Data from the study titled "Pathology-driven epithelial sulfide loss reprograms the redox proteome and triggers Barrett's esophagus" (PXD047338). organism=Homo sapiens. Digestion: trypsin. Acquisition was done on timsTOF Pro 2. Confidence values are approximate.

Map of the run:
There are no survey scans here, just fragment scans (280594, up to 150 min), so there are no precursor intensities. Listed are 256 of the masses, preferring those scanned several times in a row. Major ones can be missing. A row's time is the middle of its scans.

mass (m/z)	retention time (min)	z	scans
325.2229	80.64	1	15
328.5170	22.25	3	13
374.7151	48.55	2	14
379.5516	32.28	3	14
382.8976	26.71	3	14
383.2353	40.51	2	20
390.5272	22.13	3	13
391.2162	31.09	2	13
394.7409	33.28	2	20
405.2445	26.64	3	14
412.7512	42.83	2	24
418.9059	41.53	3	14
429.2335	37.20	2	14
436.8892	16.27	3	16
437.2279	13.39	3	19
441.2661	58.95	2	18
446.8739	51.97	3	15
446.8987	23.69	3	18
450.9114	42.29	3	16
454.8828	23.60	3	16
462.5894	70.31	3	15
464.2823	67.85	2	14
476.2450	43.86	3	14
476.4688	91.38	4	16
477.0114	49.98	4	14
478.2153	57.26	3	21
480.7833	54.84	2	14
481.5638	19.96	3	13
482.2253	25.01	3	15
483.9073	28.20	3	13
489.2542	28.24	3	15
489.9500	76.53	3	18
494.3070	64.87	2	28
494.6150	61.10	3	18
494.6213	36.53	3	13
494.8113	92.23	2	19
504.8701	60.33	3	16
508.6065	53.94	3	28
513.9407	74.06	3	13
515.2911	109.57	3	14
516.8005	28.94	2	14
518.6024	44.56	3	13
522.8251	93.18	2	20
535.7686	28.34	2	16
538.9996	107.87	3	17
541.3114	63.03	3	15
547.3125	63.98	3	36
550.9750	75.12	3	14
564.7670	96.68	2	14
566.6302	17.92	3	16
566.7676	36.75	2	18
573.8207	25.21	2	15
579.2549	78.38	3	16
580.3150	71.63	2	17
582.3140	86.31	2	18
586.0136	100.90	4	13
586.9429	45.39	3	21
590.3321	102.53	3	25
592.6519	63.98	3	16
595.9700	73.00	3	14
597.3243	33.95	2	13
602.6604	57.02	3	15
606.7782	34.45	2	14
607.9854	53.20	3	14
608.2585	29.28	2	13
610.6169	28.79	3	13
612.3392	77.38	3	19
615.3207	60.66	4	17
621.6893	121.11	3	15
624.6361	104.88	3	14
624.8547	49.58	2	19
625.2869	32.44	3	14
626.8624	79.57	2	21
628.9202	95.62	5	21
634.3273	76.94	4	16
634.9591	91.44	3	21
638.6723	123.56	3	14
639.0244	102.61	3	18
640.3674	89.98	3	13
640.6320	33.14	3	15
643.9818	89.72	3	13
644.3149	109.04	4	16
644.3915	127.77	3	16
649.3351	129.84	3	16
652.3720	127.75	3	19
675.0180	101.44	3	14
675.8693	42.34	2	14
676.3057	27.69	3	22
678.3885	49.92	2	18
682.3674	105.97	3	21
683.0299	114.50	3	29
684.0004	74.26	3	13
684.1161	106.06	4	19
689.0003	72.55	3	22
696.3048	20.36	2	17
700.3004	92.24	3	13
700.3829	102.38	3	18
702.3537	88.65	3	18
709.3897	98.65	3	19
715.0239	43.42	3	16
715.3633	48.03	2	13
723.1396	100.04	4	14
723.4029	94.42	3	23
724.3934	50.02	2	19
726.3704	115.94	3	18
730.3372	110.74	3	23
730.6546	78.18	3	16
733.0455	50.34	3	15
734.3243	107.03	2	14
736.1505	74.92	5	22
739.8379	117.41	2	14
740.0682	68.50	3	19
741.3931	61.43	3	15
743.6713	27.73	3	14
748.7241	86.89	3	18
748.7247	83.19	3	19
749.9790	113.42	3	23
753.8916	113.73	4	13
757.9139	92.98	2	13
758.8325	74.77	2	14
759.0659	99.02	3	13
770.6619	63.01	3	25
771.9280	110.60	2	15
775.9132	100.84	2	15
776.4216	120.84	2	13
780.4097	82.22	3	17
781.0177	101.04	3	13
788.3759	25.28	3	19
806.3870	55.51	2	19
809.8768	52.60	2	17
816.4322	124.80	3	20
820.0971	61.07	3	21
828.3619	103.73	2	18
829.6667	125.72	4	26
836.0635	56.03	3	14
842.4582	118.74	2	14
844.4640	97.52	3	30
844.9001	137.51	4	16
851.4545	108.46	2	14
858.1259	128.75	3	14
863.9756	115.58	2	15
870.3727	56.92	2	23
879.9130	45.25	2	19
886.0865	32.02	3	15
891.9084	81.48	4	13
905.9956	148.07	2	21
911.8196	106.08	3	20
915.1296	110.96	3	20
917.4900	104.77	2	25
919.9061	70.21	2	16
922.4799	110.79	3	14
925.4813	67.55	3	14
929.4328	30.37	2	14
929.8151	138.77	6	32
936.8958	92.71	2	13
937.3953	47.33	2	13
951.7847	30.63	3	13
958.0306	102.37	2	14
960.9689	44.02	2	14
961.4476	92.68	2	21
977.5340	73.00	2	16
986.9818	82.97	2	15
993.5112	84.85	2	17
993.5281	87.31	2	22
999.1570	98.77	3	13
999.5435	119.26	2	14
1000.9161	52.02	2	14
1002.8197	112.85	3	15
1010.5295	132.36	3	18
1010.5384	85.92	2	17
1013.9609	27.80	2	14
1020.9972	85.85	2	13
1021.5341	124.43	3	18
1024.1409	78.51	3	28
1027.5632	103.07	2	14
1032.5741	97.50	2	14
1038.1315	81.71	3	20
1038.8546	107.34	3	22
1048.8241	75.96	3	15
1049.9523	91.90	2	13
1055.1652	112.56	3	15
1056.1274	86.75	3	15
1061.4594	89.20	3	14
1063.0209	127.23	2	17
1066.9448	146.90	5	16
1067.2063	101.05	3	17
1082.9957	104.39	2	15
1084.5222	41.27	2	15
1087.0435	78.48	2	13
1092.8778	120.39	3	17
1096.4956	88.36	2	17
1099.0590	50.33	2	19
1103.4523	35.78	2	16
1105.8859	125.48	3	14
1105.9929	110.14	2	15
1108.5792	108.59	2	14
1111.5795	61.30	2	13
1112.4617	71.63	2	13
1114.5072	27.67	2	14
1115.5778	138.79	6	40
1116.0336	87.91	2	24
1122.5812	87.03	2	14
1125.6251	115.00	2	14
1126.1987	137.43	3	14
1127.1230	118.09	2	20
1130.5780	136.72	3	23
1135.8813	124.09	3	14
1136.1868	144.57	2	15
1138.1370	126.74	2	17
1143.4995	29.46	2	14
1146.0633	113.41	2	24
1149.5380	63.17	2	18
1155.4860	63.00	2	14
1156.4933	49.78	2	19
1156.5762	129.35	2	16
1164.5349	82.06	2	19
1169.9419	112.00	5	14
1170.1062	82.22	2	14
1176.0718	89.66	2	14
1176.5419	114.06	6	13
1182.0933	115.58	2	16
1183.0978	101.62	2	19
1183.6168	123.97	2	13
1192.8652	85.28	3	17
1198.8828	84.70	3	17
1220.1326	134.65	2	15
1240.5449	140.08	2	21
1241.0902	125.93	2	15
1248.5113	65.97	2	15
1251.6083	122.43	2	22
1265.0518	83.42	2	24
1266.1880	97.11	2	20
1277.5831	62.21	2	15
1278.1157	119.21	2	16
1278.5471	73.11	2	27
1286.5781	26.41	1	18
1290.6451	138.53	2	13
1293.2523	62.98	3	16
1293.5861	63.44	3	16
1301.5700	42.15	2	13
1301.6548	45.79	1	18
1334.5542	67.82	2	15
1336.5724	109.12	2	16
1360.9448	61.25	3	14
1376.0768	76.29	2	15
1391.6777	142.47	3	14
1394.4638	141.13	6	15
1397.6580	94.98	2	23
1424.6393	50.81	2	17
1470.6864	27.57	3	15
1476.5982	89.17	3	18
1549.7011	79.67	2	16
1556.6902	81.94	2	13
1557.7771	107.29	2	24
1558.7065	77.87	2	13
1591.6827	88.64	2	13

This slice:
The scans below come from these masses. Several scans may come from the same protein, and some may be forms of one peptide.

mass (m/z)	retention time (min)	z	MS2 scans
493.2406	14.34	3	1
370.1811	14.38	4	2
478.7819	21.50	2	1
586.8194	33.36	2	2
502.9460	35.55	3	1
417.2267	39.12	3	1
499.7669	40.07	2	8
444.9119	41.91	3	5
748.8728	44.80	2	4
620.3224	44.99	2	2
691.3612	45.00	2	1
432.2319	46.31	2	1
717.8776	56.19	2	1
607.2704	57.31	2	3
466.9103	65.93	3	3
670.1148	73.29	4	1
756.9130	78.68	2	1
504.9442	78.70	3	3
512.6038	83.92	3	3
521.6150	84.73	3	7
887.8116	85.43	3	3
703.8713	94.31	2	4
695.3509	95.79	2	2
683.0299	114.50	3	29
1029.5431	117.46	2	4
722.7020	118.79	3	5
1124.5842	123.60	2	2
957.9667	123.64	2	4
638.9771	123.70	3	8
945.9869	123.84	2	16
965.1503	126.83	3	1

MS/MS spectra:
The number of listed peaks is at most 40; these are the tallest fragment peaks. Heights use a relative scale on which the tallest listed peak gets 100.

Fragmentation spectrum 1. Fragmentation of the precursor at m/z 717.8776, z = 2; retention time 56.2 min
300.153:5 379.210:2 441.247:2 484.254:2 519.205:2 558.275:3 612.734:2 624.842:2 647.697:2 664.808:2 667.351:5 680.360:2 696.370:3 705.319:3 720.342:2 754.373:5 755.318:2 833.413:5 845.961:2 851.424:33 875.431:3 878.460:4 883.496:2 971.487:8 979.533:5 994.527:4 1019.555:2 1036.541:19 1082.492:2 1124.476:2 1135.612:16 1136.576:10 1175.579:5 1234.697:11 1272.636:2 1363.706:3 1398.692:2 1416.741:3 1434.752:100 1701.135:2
Possible peptides:
  AEVVGKPSPEFFK: secure
Source protein: Phospholysine phosphohistidine inorganic pyrophosphate phosphatase (LHPP, Q9H008)
Annotated peaks:
b3: 300.153
y3: 441.247
y5: 667.351
internal PSPEFF: 705.319
y6: 754.373
y7-18: 833.413
y7: 851.424
y8: 979.533
b10: 994.527
y9: 1036.541
y10: 1135.612
y11: 1234.697
y12: 1363.706
parent: 1434.752

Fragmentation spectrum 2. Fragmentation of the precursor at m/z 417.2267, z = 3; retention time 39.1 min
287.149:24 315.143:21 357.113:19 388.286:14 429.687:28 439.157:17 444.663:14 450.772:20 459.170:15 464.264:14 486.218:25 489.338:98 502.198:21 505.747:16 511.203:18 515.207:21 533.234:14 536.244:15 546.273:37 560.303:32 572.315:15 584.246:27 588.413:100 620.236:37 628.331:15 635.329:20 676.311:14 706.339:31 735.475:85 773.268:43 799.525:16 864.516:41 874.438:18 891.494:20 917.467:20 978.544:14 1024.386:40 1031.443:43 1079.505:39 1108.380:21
Possible peptides:
  AAENEFVTLKK: secure
Source protein: Keratin, type II cytoskeletal 6A (KRT6A, P02538) (or a close relative), a common contaminant
Annotated peaks:
y3: 388.286
y4: 489.338
b5: 515.207
y5: 588.413
y6: 735.475
y7: 864.516

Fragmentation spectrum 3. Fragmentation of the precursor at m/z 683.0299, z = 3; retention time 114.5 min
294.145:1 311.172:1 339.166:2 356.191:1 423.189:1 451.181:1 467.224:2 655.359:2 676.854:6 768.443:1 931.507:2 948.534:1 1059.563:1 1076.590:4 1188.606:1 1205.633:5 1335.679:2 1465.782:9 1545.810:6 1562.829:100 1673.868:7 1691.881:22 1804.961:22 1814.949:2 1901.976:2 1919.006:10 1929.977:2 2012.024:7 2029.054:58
Possible peptides:
  QNLEPLFEQYINNLRR: secure
Source protein: Keratin, type II cytoskeletal 6A (KRT6A, P02538) (or a close relative), a common contaminant
Annotated peaks:
b3-17: 339.166
b3: 356.191
b4-18: 467.224
y5-17: 655.359
y10^2: 676.854
y6-17: 768.443
y7-17: 931.507
y7: 948.534
y8-17: 1059.563
y8: 1076.590
y9-17: 1188.606
y9: 1205.633
y10-17: 1335.679
y11: 1465.782
y12-17: 1545.810
y12: 1562.829
y13-18: 1673.868
y13: 1691.881
y14: 1804.961
y15-17: 1901.976
y15: 1919.006

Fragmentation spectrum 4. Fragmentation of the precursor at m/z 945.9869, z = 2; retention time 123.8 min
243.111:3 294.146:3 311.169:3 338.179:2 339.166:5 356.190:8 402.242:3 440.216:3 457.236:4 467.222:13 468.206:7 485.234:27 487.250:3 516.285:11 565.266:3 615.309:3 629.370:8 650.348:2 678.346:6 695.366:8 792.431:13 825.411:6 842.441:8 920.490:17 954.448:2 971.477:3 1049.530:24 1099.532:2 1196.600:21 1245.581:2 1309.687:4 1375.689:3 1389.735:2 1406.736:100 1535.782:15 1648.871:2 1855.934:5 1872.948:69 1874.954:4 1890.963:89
Relative to scan 3, this peptide measures about 156.11 Da lighter. The peaks in common include scan 3's b3. Moved by the same mass: that scan's y7 to 792.431 (y6 here), y8 to 920.490 (y7 here), y9 to 1049.530 (y8 here), y11 to 1309.687 (y10 here), y12 to 1406.736 (y11 here).
Possible peptides:
  QNLEPLFEQYINNLR: secure
Source protein: Keratin, type II cytoskeletal 6A (KRT6A, P02538) (or a close relative), a common contaminant
Annotated peaks:
b2: 243.111
b3-18: 338.179
b3-17: 339.166
b3: 356.190
y3: 402.242
a4: 457.236
b4-18: 467.222
b4-17: 468.206
b4: 485.234
internal EPLF: 487.250
y4: 516.285
b5-17: 565.266
internal PLFEQ: 615.309
y5: 629.370
b6-17: 678.346
b6: 695.366
y6: 792.431
b7-17: 825.411
b7: 842.441
y7: 920.490
b8-17: 954.448
b8: 971.477
y8: 1049.530
b9: 1099.532
y9: 1196.600
b10-17: 1245.581
y10: 1309.687
b11: 1375.689
y11: 1406.736
y12: 1535.782
y13: 1648.871
parent: 1890.963

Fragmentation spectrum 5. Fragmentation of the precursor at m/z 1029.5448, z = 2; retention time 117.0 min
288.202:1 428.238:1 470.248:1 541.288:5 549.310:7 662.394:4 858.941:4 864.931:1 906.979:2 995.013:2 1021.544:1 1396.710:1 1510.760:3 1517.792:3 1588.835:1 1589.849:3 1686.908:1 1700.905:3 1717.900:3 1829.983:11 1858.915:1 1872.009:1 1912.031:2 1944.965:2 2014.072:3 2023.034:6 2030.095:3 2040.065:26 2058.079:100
Possible peptides:
  VELQAKAD(-18.01)TLTDEINFLR: outside chance
  VELQAKADT(-18.01)LTDEINFLR: outside chance
  VELQAKADTLT(-18.01)DEINFLR: outside chance
  VELQAKADTLTD(-18.01)EINFLR: outside chance
Source protein: Keratin, type II cytoskeletal 6A (KRT6A, P02538) (or a close relative), a common contaminant, if the peptide is right
Annotated peaks under the best match:
y2: 288.202
b5: 541.288
y4: 549.310
y5: 662.394
y15^2: 858.941
y16-17^2: 906.979
b13: 1396.710
y13: 1517.792
y14: 1588.835
y16: 1829.983
parent: 2058.079

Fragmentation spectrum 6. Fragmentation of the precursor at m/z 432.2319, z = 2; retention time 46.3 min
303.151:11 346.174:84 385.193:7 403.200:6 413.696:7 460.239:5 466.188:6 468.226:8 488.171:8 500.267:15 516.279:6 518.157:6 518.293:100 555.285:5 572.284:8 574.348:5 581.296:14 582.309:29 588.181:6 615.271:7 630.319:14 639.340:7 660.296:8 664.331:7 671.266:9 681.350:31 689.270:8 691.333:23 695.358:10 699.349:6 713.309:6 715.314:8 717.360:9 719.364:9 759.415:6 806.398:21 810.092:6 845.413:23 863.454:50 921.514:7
Possible peptides:
  S(-18.01)LYGLGGSK: probable
Source protein: Keratin, type II cytoskeletal 6A (KRT6A, P02538) (or a close relative), a common contaminant
Annotated peaks:
b3: 346.174
b4-18: 385.193
b4: 403.200
b5: 516.279
y6: 518.293
b6-18: 555.285
b7: 630.319
y7-17: 664.331
y7: 681.350
b8-18: 699.349
b8: 717.360
parent: 863.454

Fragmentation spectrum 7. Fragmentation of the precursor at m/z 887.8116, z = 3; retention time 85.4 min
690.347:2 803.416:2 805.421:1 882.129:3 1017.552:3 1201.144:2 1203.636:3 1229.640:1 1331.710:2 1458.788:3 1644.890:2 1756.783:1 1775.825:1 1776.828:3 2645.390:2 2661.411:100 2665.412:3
Possible peptides:
  FLEQQNKVLETKWTLLQEQGTK: probable
Source protein: Keratin, type II cytoskeletal 6A (KRT6A, P02538) (or a close relative), a common contaminant
Annotated peaks:
y6: 690.347
y7: 803.416
parent-17^3: 882.129
y9: 1017.552
y20^2: 1201.144
y10: 1203.636
b10: 1229.640
y11: 1331.710
b12: 1458.788
b13: 1644.890
parent: 2661.411

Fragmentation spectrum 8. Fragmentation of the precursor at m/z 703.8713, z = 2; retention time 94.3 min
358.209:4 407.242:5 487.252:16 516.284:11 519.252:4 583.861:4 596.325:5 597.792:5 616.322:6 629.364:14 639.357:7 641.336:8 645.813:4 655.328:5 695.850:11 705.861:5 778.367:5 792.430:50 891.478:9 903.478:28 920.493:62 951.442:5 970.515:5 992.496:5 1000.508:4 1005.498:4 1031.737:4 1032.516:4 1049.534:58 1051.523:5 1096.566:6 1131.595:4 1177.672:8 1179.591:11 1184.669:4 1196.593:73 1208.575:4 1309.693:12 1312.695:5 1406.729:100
Relative to scan 4, the neutral mass is about 484.23 Da lighter. Recurring here: scan 4's y4, y5, y6, y7, y8, y9 and y10. Shifted by that mass: that scan's b7 to 358.209 (b3 here), b8 to 487.252 (b4 here).
Possible peptides:
  PLFEQYINNLR: secure
Source protein: Keratin, type II cytoskeletal 6A (KRT6A, P02538) (or a close relative), a common contaminant
Annotated peaks:
b3: 358.209
b4: 487.252
y4: 516.284
internal QYIN: 519.252
y5: 629.364
b6: 778.367
y6: 792.430
y7-17: 903.478
y7: 920.493
b8: 1005.498
y8-17: 1032.516
y8: 1049.534
y9-17: 1179.591
y9: 1196.593
y10: 1309.693
parent: 1406.729

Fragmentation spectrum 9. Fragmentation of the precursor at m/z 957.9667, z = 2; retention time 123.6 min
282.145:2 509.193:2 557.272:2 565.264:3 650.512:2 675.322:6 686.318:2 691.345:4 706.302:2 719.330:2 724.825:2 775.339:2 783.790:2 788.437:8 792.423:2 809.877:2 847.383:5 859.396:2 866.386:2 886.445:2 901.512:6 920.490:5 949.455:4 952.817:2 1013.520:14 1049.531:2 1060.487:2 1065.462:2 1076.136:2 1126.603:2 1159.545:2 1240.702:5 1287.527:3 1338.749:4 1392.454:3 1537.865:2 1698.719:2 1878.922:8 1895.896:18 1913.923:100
Possible peptides:
  QNLEPLFEQYINNLR plus an aluminium ion in place of three protons (+23.958 Da), site not determined: uncertain
Source protein: Keratin, type II cytoskeletal 6A (KRT6A, P02538) (or a close relative), a common contaminant, if the peptide is right
Annotated peaks:
b4: 509.193
b6: 719.330
y6: 792.423
b7: 866.386
y7: 920.490
parent-17^2: 949.455
y8: 1049.531

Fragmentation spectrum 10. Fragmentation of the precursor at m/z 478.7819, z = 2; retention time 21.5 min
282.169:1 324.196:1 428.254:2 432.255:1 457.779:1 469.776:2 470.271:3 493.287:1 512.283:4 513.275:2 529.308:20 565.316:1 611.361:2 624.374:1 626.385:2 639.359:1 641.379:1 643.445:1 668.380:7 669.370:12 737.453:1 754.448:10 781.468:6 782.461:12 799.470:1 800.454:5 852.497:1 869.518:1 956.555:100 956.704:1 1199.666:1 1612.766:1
Possible peptides:
  SALRPSGLR: secure
Source protein: Serine hydroxymethyltransferase, cytosolic (SHMT1, P34896)
Annotated peaks:
b4: 428.254
y4: 432.255
parent-18^2: 469.776
parent-17^2: 470.271
y5-17: 512.283
y5: 529.308
y6-17: 668.380
b7: 669.370
y7-17: 781.468
b8: 782.461
y8-17: 852.497
y8: 869.518
parent: 956.555

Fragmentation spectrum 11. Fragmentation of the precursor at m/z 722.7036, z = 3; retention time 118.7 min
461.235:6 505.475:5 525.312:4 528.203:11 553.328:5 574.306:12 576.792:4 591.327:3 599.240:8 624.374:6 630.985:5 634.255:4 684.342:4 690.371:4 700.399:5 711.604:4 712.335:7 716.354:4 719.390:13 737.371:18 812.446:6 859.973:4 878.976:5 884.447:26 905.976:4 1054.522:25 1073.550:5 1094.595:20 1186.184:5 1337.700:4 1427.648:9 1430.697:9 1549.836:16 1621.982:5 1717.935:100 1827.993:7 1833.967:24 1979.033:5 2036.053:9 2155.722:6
Possible peptides:
  EGFDPAIVKDPLFYLDAQK: probable
Source protein: Long-chain fatty acid transport protein 4 (SLC27A4, Q6P1M0)
Annotated peaks:
y4: 461.235
b5-18: 528.203
y5: 574.306
b11-17^2: 576.792
b6-18: 599.240
b7-18: 712.335
y6: 737.371
y7: 884.447
b10-18: 1054.522
y9: 1094.595
y11: 1337.700
y13: 1549.836
y15: 1717.935

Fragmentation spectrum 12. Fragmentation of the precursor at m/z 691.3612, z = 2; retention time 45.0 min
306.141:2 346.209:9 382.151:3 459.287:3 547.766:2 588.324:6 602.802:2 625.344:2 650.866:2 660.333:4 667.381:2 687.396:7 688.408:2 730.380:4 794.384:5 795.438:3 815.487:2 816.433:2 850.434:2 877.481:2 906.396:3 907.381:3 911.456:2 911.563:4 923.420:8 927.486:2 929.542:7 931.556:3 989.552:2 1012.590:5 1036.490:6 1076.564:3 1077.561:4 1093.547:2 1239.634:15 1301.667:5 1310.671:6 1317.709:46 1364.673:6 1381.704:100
Possible peptides:
  AAYM(+15.99)NKVELQAK: secure
Source protein: Keratin, type II cytoskeletal 6A (KRT6A, P02538) (or a close relative), a common contaminant
Annotated peaks:
b3: 306.141
y3: 346.209
y4: 459.287
y5: 588.324
y6: 687.396
b7-64: 730.380
b7: 794.384
y7: 815.487
b8-17: 906.396
b8: 923.420
y8: 929.542
b9: 1036.490
y9: 1076.564
y9+i: 1077.561
y10: 1239.634
y11: 1310.671
parent: 1381.704

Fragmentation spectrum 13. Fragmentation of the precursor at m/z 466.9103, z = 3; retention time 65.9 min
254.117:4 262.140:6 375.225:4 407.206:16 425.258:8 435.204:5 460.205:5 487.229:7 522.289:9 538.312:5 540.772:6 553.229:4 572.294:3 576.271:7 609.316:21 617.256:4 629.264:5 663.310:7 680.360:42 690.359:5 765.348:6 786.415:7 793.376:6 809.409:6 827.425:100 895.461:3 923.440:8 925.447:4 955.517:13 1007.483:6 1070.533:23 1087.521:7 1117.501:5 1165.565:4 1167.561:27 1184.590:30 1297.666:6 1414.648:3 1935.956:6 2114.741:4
Possible peptides:
  TLNN(+0.98)KFASFIDK: favoured
  TLN(+0.98)NKFASFIDK: outside chance
Source protein: Keratin, type II cytoskeletal 6A (KRT6A, P02538) (or a close relative), a common contaminant
Annotated peaks under the best match:
y2: 262.140
y3: 375.225
y4: 522.289
b5: 572.294
y5: 609.316
y6: 680.360
y7-18: 809.409
y7: 827.425
y8: 955.517
b9-17: 1007.483
y9: 1070.533
y10-17: 1167.561
y10: 1184.590
y11: 1297.666

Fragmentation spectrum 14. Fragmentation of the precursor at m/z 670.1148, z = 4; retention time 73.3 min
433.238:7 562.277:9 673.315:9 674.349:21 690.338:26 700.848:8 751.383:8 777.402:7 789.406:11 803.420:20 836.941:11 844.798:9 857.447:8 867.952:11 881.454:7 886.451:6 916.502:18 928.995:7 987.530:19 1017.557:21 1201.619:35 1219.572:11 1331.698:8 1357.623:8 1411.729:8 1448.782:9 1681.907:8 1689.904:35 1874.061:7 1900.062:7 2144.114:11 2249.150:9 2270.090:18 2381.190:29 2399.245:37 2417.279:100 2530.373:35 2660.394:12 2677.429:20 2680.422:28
Against scan 7, this peptide measures about 16.02 Da heavier. Recurring here: that scan's y6, y7 and y9.
Possible peptides:
  FLEQQNKVLETKW(+15.99)TLLQEQGTK: favoured
Source protein: Keratin, type II cytoskeletal 6A (KRT6A, P02538) (or a close relative), a common contaminant, if the peptide is right
Annotated peaks:
y4: 433.238
y5: 562.277
y6-17: 673.315
y6: 690.338
y13^2: 789.406
y7: 803.420
y14-18^2: 836.941
b14^2: 881.454
y8: 916.502
b15-18^2: 928.995
b8: 987.530
y9: 1017.557
y10-18: 1201.619
y12: 1448.782
y16-18: 1900.062
y20-18: 2399.245
y20: 2417.279
y21: 2530.373

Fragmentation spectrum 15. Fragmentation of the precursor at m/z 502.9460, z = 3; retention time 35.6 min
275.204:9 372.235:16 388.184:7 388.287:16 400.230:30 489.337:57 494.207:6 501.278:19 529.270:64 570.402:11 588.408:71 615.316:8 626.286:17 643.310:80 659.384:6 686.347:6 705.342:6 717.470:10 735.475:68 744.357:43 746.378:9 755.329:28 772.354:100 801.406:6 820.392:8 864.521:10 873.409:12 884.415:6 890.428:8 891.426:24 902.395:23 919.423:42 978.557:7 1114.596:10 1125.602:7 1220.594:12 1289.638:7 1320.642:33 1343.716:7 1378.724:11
Compared with scan 2, the neutral mass is about 257.16 Da heavier. The peaks in common include that scan's y3, y4, y5, y6 and y7. Moved by the same mass: that scan's b5 to 772.354 (b7 here).
Possible peptides:
  RTAAENEFVTLKK: secure
Source protein: Keratin, type II cytoskeletal 6A (KRT6A, P02538) (or a close relative), a common contaminant
Annotated peaks:
y2: 275.204
a4: 372.235
y3: 388.287
b4: 400.230
y4: 489.337
a5: 501.278
b5: 529.270
y5-18: 570.402
y5: 588.408
a6: 615.316
b6-17: 626.286
b6: 643.310
y6-18: 717.470
y6: 735.475
a7: 744.357
b7-17: 755.329
b7: 772.354
y7: 864.521
a8: 891.426
b8-17: 902.395
b8: 919.423
y8: 978.557
b12-17: 1343.716

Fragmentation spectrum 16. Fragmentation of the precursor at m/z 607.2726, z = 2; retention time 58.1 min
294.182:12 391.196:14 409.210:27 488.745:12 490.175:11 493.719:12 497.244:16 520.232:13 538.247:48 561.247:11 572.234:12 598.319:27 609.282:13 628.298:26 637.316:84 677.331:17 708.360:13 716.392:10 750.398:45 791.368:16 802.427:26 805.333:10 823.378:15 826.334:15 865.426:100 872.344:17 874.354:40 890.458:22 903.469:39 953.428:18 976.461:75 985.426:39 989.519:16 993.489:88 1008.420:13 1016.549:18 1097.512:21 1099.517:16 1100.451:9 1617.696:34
Possible peptides:
  GM(+31.99)QDLVEDFK: probable
Source protein: Keratin, type II cytoskeletal 6A (KRT6A, P02538) (or a close relative), a common contaminant
Annotated peaks:
y2: 294.182
y3-18: 391.196
y3: 409.210
y8^2: 497.244
y4-18: 520.232
y4: 538.247
y5: 637.316
y6: 750.398
b7: 805.333
y7: 865.426
y8-17: 976.461
y8: 993.489

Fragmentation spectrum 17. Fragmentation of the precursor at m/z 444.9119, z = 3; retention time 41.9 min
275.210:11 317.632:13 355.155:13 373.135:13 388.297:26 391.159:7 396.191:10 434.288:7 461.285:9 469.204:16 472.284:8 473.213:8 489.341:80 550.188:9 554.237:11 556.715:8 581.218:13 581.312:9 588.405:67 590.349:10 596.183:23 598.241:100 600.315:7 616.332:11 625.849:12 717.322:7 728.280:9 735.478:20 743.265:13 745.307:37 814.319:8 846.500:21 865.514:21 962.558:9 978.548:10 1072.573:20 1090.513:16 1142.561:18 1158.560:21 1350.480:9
Relative to scan 2, the neutral mass is about 83.06 Da heavier. The peaks in common include that scan's y4, y5 and y6.
Possible peptides:
  TAAE(-18.01)NEFVTLKK: uncertain
  TAAENE(-18.01)FVTLKK: outside chance
  T(-18.01)AAENEFVTLKK: outside chance
Source protein: Keratin, type II cytoskeletal 6A (KRT6A, P02538) (or a close relative), a common contaminant
Annotated peaks under the best match:
y2: 275.210
b4: 355.155
y3: 388.297
internal NEF: 391.159
b5: 469.204
y4: 489.341
b6-17: 581.218
y5: 588.405
b6: 598.241
y11^2: 616.332
b7-17: 728.280
y6: 735.478
b7: 745.307
y7-18: 846.500
y8: 978.548
y9-17: 1072.573

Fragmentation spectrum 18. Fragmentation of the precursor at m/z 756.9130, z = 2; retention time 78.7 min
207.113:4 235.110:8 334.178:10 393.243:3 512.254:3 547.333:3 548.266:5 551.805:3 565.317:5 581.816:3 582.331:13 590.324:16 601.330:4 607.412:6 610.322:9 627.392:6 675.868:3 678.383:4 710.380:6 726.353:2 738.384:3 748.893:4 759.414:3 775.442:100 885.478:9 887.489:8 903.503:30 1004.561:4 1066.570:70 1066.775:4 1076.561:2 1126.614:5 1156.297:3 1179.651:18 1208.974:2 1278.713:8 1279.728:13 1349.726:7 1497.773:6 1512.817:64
Possible peptides:
  YAVLYQPLFDKR: secure
Source protein: Nucleosome assembly protein 1-like 1 (NAP1L1, P55209)
Annotated peaks:
a2: 207.113
b2: 235.110
b3: 334.178
y4: 565.317
y9-17^2: 581.816
a5: 582.331
y9^2: 590.324
internal PLFDK: 601.330
b5: 610.322
y5: 678.383
b6: 738.384
y6: 775.442
y7-18: 885.478
y7: 903.503
y8: 1066.570
y9: 1179.651
y10: 1278.713
parent: 1512.817

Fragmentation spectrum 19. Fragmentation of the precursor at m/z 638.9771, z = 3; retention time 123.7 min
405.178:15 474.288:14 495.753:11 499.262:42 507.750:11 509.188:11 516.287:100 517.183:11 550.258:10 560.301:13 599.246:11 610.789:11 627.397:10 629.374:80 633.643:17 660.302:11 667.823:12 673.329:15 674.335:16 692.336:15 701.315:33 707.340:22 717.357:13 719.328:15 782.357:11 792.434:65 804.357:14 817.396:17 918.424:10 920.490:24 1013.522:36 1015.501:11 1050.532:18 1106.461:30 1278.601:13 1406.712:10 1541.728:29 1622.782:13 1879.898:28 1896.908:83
Possible peptides:
  QNLEPLFEQYINNLR and an aluminium ion in place of three protons (+23.958 Da), position not fixed by the fragments: uncertain
Source protein: Keratin, type II cytoskeletal 6A (KRT6A, P02538) (or a close relative), a common contaminant, if the peptide is right
Annotated peaks:
internal FEQ: 405.178
y4-17: 499.262
b4: 509.188
y4: 516.287
y5: 629.374
b6-18: 701.315
b6: 719.328
y6: 792.434
y7: 920.490
b9-17: 1106.461
y12-18: 1541.728

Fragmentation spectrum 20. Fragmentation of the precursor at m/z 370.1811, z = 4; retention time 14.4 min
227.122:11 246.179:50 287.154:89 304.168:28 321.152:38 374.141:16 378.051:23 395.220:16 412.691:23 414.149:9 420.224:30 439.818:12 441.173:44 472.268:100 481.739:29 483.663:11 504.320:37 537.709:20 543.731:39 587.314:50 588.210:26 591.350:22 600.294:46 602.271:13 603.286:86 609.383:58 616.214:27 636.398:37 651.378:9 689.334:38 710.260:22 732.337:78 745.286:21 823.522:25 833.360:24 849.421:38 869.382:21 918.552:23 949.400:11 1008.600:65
Possible peptides:
  FRPSDEHHPEVK: probable
Source protein: Phospholysine phosphohistidine inorganic pyrophosphate phosphatase (LHPP, Q9H008)
Annotated peaks:
y2: 246.179
b2-17: 287.154
b2: 304.168
y4: 472.268
b9-17^2: 543.731
b5: 603.286
b6: 732.337
b7: 869.382

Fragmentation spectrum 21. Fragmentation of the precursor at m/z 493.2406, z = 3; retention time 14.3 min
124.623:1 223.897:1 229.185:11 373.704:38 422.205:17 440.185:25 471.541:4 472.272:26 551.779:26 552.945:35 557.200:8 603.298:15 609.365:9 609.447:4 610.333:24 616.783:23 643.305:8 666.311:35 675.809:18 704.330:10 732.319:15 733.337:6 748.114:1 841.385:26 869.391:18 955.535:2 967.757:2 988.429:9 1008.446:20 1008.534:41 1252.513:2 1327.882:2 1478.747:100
Same neutral mass as scan 20, at another charge and at about the same time. The peaks in common include scan 20's b5, b7 and y4.
Possible peptides:
  FRPSDEHHPEVK: secure
Source protein: Phospholysine phosphohistidine inorganic pyrophosphate phosphatase (LHPP, Q9H008)
Annotated peaks:
y6^2: 373.704
y4: 472.272
b5: 603.298
b10^2: 616.783
b11^2: 666.311
b6: 732.319
b7: 869.391
b8-18: 988.429

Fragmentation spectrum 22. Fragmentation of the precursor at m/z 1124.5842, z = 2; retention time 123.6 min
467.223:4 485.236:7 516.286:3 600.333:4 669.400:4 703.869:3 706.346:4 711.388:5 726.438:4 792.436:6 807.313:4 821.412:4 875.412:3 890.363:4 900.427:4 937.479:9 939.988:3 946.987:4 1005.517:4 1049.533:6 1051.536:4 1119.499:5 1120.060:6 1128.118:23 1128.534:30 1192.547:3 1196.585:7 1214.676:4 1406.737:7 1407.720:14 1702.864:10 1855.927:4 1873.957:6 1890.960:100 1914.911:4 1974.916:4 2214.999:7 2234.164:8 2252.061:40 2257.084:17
Possible peptides:
  TVRQN(+0.98)LEPLFEQYINNLR: outside chance
  TVRQ(+0.98)NLEPLFEQYINNLR: outside chance
Source protein: Keratin, type II cytoskeletal 6A (KRT6A, P02538) (or a close relative), a common contaminant, if the peptide is right
Annotated peaks under the best match:
y4: 516.286
b10^2: 600.333
y11^2: 703.869
y6: 792.436
y15-18^2: 937.479
y8: 1049.533
y9: 1196.585
y11: 1406.737
y15-18: 1873.957

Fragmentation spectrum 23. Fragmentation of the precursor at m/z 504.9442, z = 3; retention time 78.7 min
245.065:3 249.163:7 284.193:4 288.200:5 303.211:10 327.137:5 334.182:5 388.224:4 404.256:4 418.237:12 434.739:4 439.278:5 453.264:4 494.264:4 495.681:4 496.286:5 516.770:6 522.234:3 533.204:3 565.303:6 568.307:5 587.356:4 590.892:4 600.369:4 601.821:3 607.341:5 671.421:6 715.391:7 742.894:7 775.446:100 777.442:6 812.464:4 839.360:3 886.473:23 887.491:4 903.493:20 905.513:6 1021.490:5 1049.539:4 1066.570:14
The same neutral mass as scan 18, at another charge and at about the same time. The peaks in common include scan 18's b3, y4, y6, y7 and y8.
Possible peptides:
  YAVLYQPLFDKR: secure
Source protein: Nucleosome assembly protein 1-like 1 (NAP1L1, P55209)
Annotated peaks:
internal AVL: 284.193
y2: 303.211
b3: 334.182
y6^2: 388.224
y3: 418.237
y4: 565.303
y6: 775.446
y7-17: 886.473
y7: 903.493
y8-17: 1049.539
y8: 1066.570

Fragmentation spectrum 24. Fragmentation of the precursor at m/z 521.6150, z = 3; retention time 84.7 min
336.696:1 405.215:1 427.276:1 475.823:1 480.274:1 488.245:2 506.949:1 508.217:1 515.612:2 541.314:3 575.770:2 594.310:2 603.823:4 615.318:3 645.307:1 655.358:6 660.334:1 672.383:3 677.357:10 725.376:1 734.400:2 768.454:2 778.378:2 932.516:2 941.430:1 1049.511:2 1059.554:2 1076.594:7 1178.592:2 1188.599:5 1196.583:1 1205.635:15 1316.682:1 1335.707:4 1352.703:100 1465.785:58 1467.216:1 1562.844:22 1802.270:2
Against scan 8, the neutral mass is about 156.10 Da heavier. Recurring here: that scan's b6. Shifted by that mass: scan 8's y4 to 672.383 (y5 here), y7 to 1076.594 (y8 here), y8 to 1205.635 (y9 here), y9 to 1352.703 (y10 here), y10 to 1465.785 (y11 here).
Possible peptides:
  PLFEQYINNLRR: secure
Source protein: Keratin, type II cytoskeletal 6A (KRT6A, P02538) (or a close relative), a common contaminant
Annotated peaks:
y5^2: 336.696
internal QYI: 405.215
y3-17: 427.276
parent-18^3: 515.612
y4-17: 541.314
y9-18^2: 594.310
b5: 615.318
y5-17: 655.358
y5: 672.383
y6-17: 768.454
b6: 778.378
y8-17: 1059.554
y8: 1076.594
y9-17: 1188.599
y9: 1205.635
y10: 1352.703
y11: 1465.785
parent: 1562.844

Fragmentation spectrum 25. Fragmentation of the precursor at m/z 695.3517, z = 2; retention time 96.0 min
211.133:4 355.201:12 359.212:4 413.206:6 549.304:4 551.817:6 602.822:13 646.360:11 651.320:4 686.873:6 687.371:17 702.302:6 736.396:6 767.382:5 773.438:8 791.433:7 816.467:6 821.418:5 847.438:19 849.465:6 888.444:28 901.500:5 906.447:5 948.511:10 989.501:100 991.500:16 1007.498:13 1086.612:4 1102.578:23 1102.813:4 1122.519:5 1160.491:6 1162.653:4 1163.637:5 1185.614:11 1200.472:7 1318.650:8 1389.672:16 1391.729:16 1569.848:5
Possible peptides: unknown

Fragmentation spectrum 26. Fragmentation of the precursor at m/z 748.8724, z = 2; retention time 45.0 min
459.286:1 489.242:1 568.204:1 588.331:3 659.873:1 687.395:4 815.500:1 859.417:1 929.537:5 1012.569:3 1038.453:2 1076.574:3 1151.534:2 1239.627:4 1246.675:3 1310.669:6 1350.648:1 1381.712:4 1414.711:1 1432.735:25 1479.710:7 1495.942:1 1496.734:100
Against scan 12, the neutral mass is about 115.02 Da heavier. Recurring here: that scan's y4, y5, y6, y7, y8, y9, y10 and y11. Moved by the same mass: that scan's b8 to 1038.453 (b9 here), b9 to 1151.534 (b10 here).
Possible peptides:
  DAAYM(+15.99)NKVELQAK: secure
Source protein: Keratin, type II cytoskeletal 6A (KRT6A, P02538) (or a close relative), a common contaminant
Annotated peaks:
y4: 459.286
b5: 568.204
y5: 588.331
y6: 687.395
y7: 815.500
y8: 929.537
y9-64: 1012.569
b9: 1038.453
y9: 1076.574
b10: 1151.534
y10: 1239.627
y11-64: 1246.675
y11: 1310.669
b12: 1350.648
y12: 1381.712
parent: 1496.734

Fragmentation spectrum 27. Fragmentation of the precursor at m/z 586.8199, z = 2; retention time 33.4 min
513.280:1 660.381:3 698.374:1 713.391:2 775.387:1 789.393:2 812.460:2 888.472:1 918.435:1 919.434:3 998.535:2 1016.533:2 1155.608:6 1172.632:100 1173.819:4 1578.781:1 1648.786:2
Possible peptides:
  RQLDSIVGER: probable
Source protein: Keratin, type II cytoskeletal 6A (KRT6A, P02538) (or a close relative), a common contaminant
Annotated peaks:
b4: 513.280
b6: 713.391
y7: 775.387
b7: 812.460
y8: 888.472
b9: 998.535
y9: 1016.533
parent: 1172.632

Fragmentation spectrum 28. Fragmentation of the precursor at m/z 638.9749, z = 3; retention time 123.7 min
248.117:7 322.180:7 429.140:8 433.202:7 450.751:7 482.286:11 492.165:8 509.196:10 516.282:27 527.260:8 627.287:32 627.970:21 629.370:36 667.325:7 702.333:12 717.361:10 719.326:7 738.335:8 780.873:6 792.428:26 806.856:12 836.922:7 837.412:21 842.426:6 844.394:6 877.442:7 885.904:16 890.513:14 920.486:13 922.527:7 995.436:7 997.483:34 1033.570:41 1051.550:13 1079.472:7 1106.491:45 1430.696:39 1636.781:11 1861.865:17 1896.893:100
Against scan 4, the neutral mass is about 23.94 Da heavier. Shared peaks include that scan's b7, y4, y5, y6 and y7. Shifted by that mass: scan 4's b8 to 995.436, y11 to 1430.696.
Possible peptides:
  QNLEPLFEQYINNLR with an aluminium ion in place of three protons (+23.958 Da); the site is not settled: probable
Source protein: Keratin, type II cytoskeletal 6A (KRT6A, P02538) (or a close relative), a common contaminant
Annotated peaks:
y4: 516.282
y5: 629.370
y10^2: 667.325
y6: 792.428
y13^2: 836.922
b7: 842.426
y7: 920.486
b8: 995.436
b9-17: 1106.491
y11: 1430.696

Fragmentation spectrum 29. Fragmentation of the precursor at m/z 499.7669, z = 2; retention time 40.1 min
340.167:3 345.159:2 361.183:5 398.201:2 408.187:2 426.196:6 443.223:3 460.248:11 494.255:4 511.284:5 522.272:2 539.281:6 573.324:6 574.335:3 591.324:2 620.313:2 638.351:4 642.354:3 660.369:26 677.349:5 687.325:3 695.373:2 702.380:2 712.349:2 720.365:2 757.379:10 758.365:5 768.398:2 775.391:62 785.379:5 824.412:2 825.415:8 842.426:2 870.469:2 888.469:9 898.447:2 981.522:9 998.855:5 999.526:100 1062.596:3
Possible peptides: no reliable match

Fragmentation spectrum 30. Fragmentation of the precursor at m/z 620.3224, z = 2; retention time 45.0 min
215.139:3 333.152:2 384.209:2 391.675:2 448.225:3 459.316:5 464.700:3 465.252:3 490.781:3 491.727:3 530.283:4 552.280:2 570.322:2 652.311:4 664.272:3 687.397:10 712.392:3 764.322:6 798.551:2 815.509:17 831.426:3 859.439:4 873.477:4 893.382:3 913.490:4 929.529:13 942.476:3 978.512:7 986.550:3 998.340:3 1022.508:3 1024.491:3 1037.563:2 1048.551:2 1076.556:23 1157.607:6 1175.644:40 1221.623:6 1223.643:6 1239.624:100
Compared with scan 12, the neutral mass is about 142.08 Da lighter. Recurring here: scan 12's y6, y8 and y9. Moved by the same mass: that scan's b7 to 652.311 (b5 here).
Possible peptides:
  YM(+15.99)NKVELQAK: secure
Source protein: Keratin, type II cytoskeletal 6A (KRT6A, P02538) (or a close relative), a common contaminant
Annotated peaks:
y9-17^2: 530.283
y5-18: 570.322
b5: 652.311
y6: 687.397
b6-17: 764.322
y7: 815.509
y8: 929.529
b8: 1022.508
y9: 1076.556

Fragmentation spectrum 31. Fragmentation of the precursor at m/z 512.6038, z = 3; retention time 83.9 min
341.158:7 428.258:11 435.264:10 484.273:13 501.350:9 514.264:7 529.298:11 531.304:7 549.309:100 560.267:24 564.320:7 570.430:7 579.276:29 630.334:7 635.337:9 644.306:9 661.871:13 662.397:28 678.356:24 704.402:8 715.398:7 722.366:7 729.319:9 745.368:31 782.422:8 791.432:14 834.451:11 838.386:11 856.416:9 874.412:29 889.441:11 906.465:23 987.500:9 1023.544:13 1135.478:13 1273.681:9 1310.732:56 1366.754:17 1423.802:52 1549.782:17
Possible peptides:
  KADTLTDEINFLR: secure
Source protein: Keratin, type II cytoskeletal 6A (KRT6A, P02538) (or a close relative), a common contaminant
Annotated peaks:
y3: 435.264
b5: 529.298
y4-18: 531.304
y4: 549.309
b6: 630.334
y5: 662.397
b7: 745.368
y6: 791.432
b8-18: 856.416
b8: 874.412
y7-17: 889.441
y7: 906.465
b9: 987.500

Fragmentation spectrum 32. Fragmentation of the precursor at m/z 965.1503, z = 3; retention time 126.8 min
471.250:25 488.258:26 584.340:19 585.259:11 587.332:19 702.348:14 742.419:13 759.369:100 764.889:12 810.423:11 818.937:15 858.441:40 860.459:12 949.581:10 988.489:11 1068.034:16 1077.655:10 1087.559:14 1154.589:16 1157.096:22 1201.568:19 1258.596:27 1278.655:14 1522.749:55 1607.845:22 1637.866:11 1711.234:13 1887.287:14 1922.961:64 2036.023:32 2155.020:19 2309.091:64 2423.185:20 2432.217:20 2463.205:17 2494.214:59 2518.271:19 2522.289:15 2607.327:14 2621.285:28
Possible peptides:
  SALQAIGVEAHQAVM(+15.99)IGDDIVGDVGGAQR: probable
Source protein: Phospholysine phosphohistidine inorganic pyrophosphate phosphatase (LHPP, Q9H008)
Annotated peaks:
b5: 471.250
y5: 488.258
b6: 584.340
y6: 587.332
y7: 702.348
y8: 759.369
y9: 858.441
b21^2: 1068.034
b22-18^2: 1087.559
y12: 1201.568
y13: 1258.596
b15: 1522.749
b19: 1922.961
b20: 2036.023
y24: 2423.185
b25: 2463.205
y25: 2494.214

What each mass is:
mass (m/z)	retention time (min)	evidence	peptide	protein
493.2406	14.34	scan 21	FRPSDEHHPEVK	LHPP
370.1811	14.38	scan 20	FRPSDEHHPEVK	LHPP
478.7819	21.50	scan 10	SALRPSGLR	SHMT1
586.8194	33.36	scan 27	RQLDSIVGER	KRT6A (or a close relative), a contaminant
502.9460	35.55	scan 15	RTAAENEFVTLKK	KRT6A (or a close relative), a contaminant
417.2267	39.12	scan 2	AAENEFVTLKK	KRT6A (or a close relative), a contaminant
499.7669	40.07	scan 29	not assigned	-
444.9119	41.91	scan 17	TAAE(-18.01)NEFVTLKK (site uncertain)	KRT6A (or a close relative), a contaminant
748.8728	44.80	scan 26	DAAYM(+15.99)NKVELQAK	KRT6A (or a close relative), a contaminant
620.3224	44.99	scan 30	YM(+15.99)NKVELQAK	KRT6A (or a close relative), a contaminant
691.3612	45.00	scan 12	AAYM(+15.99)NKVELQAK	KRT6A (or a close relative), a contaminant
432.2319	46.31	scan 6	S(-18.01)LYGLGGSK	KRT6A (or a close relative), a contaminant
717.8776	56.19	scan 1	AEVVGKPSPEFFK	LHPP
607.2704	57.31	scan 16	GM(+31.99)QDLVEDFK	KRT6A (or a close relative), a contaminant
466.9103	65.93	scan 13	TLNN(+0.98)KFASFIDK (site uncertain)	KRT6A (or a close relative), a contaminant
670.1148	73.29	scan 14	FLEQQNKVLETKW(+15.99)TLLQEQGTK (uncertain)	KRT6A (or a close relative), a contaminant, if the peptide is right
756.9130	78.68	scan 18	YAVLYQPLFDKR	NAP1L1
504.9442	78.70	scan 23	YAVLYQPLFDKR	NAP1L1
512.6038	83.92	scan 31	KADTLTDEINFLR	KRT6A (or a close relative), a contaminant
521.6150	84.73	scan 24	PLFEQYINNLRR	KRT6A (or a close relative), a contaminant
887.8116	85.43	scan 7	FLEQQNKVLETKWTLLQEQGTK	KRT6A (or a close relative), a contaminant
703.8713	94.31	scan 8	PLFEQYINNLR	KRT6A (or a close relative), a contaminant
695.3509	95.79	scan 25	not assigned	-
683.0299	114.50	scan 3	QNLEPLFEQYINNLRR	KRT6A (or a close relative), a contaminant
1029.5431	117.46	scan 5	VELQAKAD(-18.01)TLTDEINFLR (only a guess)	KRT6A (or a close relative), a contaminant, if the peptide is right
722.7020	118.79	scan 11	EGFDPAIVKDPLFYLDAQK	SLC27A4
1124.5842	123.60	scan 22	TVRQN(+0.98)LEPLFEQYINNLR (only a guess)	KRT6A (or a close relative), a contaminant, if the peptide is right
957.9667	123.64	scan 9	QNLEPLFEQYINNLR and an aluminium ion in place of three protons (+23.958 Da), position not fixed by the fragments (only a guess)	KRT6A (or a close relative), a contaminant, if the peptide is right
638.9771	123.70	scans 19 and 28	QNLEPLFEQYINNLR, carrying an aluminium ion in place of three protons (+23.958 Da) at an undetermined site	KRT6A (or a close relative), a contaminant
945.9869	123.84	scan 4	QNLEPLFEQYINNLR	KRT6A (or a close relative), a contaminant
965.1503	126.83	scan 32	SALQAIGVEAHQAVM(+15.99)IGDDIVGDVGGAQR	LHPP

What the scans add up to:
- Scans 1, 20, 21 and 32: 3 peptides of Phospholysine phosphohistidine inorganic pyrophosphate phosphatase (LHPP, Q9H008). These scans cover residues 184-225 and 238-249 of its 270 residues.
- Scans 2, 3, 4, 6, 7, 8, 12, 13, 15, 16, 17, 24, 26, 27, 28, 30 and 31: 16 peptides of Keratin, type II cytoskeletal 6A (KRT6A, P02538), a common contaminant. These scans cover residues 60-68, 169-180, 183-204, 208-232, 241-250, 260-272 and 275-299 of its 564 residues. 14 of the peptides could also come from a close relative. Scans 5, 9, 14, 19 and 22 may belong here too.